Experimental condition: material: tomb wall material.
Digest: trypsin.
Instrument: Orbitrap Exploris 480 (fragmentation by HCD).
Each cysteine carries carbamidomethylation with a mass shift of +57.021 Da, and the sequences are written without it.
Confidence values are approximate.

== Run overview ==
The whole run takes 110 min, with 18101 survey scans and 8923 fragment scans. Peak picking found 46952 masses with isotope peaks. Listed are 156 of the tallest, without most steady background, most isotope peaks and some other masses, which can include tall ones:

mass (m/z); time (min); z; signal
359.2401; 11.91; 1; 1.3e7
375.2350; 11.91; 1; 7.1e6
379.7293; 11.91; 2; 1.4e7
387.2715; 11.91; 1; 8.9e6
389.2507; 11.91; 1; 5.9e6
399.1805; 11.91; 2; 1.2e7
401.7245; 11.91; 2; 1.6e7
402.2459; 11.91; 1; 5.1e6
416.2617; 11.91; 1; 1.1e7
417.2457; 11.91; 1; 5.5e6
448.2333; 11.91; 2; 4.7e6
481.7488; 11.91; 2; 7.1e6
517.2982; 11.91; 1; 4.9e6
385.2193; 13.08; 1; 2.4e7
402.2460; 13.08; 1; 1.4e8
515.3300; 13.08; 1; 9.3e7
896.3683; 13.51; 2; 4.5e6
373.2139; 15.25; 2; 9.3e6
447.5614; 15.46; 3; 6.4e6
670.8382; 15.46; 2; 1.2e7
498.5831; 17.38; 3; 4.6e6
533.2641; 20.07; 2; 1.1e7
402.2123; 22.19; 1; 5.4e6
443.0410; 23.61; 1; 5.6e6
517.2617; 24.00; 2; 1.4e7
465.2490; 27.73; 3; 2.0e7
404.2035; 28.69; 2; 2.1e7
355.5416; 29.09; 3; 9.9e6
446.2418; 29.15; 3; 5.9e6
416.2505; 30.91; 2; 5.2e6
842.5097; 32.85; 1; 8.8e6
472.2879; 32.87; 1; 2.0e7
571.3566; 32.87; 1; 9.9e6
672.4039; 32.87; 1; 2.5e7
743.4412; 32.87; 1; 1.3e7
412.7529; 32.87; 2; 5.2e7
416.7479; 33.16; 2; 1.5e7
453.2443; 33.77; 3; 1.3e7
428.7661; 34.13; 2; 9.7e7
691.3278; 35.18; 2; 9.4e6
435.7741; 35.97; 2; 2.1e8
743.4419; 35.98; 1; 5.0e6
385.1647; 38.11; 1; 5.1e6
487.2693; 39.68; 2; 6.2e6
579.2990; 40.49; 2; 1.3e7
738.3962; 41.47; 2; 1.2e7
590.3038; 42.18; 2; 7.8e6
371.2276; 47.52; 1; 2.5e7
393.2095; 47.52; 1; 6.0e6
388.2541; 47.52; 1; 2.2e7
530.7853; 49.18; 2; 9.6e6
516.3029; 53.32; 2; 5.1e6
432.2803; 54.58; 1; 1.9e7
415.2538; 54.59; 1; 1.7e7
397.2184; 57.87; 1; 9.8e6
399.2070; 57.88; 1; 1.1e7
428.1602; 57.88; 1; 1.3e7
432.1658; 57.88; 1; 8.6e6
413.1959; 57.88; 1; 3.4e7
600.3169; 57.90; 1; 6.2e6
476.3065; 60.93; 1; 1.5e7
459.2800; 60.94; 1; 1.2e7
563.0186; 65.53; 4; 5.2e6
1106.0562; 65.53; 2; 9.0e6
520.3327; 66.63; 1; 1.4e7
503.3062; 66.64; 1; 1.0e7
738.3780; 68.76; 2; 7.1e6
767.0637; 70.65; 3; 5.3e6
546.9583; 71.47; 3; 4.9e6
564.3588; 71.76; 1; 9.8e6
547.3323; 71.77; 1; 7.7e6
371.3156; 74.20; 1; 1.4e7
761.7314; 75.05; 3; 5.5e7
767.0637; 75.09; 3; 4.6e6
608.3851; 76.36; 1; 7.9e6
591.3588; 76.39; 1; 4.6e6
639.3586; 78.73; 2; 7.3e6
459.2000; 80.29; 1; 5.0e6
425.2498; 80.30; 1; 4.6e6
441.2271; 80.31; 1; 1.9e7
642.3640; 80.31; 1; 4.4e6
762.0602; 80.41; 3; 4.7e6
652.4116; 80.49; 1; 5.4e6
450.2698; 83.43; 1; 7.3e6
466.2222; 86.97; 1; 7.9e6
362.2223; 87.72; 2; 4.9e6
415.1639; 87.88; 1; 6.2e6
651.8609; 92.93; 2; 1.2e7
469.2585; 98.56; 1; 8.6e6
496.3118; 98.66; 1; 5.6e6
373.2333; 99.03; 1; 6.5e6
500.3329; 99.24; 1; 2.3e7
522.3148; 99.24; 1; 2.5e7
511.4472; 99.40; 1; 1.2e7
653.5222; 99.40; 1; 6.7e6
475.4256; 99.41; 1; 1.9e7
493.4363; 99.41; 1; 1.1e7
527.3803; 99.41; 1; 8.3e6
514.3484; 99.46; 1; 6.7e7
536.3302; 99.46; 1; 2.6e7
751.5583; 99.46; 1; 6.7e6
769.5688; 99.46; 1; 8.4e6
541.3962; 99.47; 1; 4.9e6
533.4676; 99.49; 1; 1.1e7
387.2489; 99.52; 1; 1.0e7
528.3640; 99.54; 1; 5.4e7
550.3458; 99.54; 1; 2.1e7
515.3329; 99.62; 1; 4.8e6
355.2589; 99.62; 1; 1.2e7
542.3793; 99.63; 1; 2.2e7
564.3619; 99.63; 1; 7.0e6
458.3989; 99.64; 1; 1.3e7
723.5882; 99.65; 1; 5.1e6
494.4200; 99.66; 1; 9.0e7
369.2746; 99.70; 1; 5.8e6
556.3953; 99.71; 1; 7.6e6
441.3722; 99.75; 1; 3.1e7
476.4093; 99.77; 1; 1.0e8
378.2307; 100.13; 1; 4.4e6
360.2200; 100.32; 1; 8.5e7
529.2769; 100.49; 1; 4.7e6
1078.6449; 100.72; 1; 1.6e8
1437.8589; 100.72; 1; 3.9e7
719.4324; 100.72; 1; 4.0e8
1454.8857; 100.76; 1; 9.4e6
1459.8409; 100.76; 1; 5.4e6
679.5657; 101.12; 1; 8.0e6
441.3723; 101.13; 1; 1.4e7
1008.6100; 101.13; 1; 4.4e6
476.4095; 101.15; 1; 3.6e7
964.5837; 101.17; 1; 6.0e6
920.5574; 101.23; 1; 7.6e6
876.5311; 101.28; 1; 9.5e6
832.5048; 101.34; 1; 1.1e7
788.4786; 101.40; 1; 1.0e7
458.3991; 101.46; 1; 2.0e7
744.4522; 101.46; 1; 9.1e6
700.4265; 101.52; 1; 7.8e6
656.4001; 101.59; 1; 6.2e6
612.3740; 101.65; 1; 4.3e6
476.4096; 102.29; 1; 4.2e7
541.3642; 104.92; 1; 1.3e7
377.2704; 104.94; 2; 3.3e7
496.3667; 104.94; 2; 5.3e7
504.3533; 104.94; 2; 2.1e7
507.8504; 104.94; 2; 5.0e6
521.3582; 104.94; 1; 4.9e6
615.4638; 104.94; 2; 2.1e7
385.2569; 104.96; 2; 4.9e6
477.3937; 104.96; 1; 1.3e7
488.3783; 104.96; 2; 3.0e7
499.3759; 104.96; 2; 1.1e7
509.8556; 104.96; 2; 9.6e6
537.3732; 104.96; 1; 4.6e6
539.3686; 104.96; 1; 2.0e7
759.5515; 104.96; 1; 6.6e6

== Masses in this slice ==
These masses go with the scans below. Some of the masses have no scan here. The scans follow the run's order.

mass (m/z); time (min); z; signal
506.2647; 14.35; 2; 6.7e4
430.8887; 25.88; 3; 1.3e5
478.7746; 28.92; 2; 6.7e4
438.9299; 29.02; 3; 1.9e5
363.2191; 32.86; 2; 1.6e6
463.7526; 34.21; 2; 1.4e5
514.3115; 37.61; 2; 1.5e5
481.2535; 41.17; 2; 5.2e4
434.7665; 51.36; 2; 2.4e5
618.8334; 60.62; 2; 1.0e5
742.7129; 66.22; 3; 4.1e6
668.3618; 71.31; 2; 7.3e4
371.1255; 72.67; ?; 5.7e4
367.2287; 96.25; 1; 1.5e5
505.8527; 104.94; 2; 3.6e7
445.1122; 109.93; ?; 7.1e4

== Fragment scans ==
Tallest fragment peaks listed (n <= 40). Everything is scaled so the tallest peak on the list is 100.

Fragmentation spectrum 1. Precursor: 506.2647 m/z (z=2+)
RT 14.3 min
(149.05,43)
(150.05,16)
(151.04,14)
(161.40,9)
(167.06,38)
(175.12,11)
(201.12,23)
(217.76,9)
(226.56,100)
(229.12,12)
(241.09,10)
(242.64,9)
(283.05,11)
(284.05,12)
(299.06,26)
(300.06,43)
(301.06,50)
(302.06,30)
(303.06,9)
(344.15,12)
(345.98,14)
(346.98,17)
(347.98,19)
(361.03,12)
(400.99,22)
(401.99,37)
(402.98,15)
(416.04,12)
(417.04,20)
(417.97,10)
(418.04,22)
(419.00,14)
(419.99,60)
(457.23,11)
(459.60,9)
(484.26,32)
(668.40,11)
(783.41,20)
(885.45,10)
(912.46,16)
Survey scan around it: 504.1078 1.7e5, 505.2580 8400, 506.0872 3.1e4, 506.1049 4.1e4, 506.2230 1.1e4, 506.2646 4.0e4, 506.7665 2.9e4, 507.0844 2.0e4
Top candidate: not identified

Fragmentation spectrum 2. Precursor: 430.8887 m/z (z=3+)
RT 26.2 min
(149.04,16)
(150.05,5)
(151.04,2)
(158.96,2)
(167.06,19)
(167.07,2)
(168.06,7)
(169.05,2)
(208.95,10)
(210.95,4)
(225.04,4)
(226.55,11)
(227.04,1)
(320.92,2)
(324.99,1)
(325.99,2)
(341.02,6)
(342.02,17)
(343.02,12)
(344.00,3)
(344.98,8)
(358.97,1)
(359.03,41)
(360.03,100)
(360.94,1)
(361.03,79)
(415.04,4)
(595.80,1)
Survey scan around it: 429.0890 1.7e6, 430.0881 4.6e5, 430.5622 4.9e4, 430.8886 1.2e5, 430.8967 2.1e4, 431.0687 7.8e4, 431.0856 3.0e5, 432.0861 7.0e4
Top candidate: not identified

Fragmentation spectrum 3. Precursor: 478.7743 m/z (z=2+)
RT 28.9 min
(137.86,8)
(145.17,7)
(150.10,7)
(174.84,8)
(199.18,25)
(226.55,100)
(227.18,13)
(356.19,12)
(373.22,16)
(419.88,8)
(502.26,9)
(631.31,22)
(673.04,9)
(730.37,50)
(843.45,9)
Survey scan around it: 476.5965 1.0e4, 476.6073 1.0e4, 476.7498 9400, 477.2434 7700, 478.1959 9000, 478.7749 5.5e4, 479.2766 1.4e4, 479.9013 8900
Top candidate: IIEVEPTR 0.85; or none of these 0.15
Identified fragments: 199.18 a2+, 227.18 b2+, 356.19 y3-NH3+, 373.22 y3+, 502.26 y4+, 730.37 y6+, 843.45 y7+

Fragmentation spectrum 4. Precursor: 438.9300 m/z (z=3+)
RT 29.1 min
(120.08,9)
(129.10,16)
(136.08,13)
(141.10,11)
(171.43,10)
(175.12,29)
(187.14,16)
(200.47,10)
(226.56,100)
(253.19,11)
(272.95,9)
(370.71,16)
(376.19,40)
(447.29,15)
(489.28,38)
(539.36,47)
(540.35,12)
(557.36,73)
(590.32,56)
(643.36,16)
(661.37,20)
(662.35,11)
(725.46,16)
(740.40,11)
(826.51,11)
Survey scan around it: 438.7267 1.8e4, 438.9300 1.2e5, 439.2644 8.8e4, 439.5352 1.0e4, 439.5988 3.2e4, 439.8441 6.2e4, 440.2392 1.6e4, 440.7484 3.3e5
Top candidate: (ac)-KILVTGATGTVGR 0.80; or none of these 0.20
Identified fragments: 175.12 y1+, 489.28 y5+, 590.32 y6+, 643.36 y7-H2O+, 661.37 y7+, 725.46 b7+, 826.51 b8+

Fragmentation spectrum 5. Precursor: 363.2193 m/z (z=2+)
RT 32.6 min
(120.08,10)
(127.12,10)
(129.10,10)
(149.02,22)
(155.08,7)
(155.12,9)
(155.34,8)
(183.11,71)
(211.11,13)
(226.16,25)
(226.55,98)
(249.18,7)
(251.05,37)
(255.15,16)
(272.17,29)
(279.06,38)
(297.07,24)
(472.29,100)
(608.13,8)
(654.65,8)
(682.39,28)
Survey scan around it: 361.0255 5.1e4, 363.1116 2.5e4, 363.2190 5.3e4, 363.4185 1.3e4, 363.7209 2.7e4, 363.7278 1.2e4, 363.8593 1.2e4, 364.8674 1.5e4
Top candidate: no reliable match

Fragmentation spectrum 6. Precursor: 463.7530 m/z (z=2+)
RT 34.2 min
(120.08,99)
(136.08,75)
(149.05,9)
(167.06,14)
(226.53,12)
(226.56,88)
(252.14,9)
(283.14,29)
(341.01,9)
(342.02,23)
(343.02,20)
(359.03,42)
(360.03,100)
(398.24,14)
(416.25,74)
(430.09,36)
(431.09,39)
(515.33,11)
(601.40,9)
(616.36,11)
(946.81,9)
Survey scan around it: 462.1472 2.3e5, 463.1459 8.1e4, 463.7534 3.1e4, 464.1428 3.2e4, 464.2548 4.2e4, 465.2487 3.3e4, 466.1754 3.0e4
Top candidate: unassigned

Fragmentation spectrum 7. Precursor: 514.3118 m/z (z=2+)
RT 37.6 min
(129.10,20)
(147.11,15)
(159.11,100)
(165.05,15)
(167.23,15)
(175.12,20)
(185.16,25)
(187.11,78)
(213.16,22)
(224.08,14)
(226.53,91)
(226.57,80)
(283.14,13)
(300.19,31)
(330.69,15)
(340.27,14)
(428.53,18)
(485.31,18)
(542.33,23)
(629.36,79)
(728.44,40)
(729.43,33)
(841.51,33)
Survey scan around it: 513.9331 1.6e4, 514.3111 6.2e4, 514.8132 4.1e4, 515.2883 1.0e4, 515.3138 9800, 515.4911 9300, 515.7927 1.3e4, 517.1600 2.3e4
Top candidate: SVIVSGPQLK 0.99
Identified fragments: 129.10 y1-H2O+, 147.11 y1+, 159.11 a2+, 185.16 internal-VI-CO, 187.11 b2+, 213.16 internal-VI, 283.14 internal-GPQ, 300.19 b3+, 485.31 y4+, 542.33 y5+, 629.36 y6+, 728.44 y7+, 841.51 y8+

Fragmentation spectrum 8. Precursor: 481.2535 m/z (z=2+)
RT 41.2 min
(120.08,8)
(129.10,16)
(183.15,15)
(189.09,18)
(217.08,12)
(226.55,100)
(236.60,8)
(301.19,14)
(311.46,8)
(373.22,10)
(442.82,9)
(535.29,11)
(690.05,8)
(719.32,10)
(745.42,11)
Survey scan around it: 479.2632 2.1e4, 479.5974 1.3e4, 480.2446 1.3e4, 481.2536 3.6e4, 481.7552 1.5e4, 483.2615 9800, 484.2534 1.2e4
Top candidate: SEPLSFPGK 0.70; or none of these 0.30
Identified fragments: 120.08 imm F, 129.10 y1-H2O+, 189.09 a2+, 217.08 b2+, 301.19 y3+, 373.22 y7++, 535.29 y5+, 745.42 y7+

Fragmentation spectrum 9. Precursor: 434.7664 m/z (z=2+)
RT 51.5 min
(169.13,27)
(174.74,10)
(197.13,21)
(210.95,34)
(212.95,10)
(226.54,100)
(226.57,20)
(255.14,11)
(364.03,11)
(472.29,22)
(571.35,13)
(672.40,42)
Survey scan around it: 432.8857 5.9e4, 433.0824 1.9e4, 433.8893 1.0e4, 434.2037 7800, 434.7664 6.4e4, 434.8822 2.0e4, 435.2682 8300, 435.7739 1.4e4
Top candidate: VPTVPSLR 0.90
Identified fragments: 169.13 a2+, 197.13 b2+, 472.29 y4+, 571.35 y5+, 672.40 y6+

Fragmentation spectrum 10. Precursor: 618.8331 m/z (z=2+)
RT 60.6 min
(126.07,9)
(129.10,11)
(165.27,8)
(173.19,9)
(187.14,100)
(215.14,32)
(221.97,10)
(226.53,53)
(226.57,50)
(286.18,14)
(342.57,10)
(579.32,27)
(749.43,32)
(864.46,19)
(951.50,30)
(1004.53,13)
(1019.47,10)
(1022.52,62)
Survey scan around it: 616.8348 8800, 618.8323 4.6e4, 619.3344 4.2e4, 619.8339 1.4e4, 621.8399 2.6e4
Top candidate: TLASDGIGGLYR(me) 0.35; or none of these 0.65
Identified fragments: 187.14 a2+, 215.14 b2+, 286.18 b3+, 579.32 y5+, 749.43 y7+, 864.46 y8+, 951.50 y9+, 1004.53 y10-H2O+, 1022.52 y10+

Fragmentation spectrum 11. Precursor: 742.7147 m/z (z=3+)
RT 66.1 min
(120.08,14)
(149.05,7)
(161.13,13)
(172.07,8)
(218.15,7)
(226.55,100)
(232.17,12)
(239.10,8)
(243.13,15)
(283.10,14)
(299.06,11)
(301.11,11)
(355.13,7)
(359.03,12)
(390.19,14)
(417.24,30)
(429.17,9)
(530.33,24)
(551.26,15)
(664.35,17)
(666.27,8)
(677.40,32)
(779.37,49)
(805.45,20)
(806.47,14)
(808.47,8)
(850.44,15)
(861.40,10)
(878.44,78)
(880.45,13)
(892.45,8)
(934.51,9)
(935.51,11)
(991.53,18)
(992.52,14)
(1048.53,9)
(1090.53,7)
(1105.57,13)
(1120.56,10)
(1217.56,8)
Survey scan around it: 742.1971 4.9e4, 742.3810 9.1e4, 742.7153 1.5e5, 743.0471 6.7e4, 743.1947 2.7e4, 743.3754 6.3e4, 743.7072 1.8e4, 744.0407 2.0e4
Top candidate: no reliable match

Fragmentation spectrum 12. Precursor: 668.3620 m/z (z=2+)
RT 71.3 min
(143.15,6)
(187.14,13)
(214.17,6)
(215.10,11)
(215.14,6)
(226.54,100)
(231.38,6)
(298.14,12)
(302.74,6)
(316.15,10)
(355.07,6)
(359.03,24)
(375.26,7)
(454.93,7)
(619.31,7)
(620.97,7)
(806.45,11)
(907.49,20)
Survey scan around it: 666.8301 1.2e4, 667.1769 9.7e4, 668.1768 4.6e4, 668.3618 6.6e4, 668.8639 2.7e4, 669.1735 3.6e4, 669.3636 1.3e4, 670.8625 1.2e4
Top candidate: VDTLTGEVNFLK 0.90
Identified fragments: 215.10 b2+, 298.14 b3-H2O+, 316.15 b3+, 806.45 y7+, 907.49 y8+

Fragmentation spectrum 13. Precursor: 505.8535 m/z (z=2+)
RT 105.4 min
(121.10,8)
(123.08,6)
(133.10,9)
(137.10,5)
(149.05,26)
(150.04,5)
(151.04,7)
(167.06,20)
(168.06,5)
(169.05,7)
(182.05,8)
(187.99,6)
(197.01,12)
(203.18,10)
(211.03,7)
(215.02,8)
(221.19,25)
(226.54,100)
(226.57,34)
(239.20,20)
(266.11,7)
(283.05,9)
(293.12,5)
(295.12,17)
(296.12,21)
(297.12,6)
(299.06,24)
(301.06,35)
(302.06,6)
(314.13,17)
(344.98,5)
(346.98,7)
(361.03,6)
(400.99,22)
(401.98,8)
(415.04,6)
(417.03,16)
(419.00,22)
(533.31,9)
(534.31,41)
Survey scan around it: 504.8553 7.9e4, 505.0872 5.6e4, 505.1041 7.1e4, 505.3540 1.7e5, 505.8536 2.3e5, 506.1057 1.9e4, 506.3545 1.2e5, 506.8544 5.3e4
Top candidate: no confident match

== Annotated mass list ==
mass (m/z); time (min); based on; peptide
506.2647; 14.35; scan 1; not assigned
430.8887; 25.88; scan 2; not assigned
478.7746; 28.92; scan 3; IIEVEPTR
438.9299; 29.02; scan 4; (ac)-KILVTGATGTVGR (uncertain)
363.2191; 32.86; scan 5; not assigned
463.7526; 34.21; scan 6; not assigned
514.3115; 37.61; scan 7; SVIVSGPQLK
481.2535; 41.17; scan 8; SEPLSFPGK (uncertain)
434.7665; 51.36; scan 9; VPTVPSLR
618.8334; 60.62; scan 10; TLASDGIGGLYR(me) (only a guess)
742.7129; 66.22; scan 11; not assigned
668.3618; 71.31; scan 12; VDTLTGEVNFLK
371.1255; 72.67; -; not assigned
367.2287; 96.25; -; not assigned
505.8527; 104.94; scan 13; not assigned
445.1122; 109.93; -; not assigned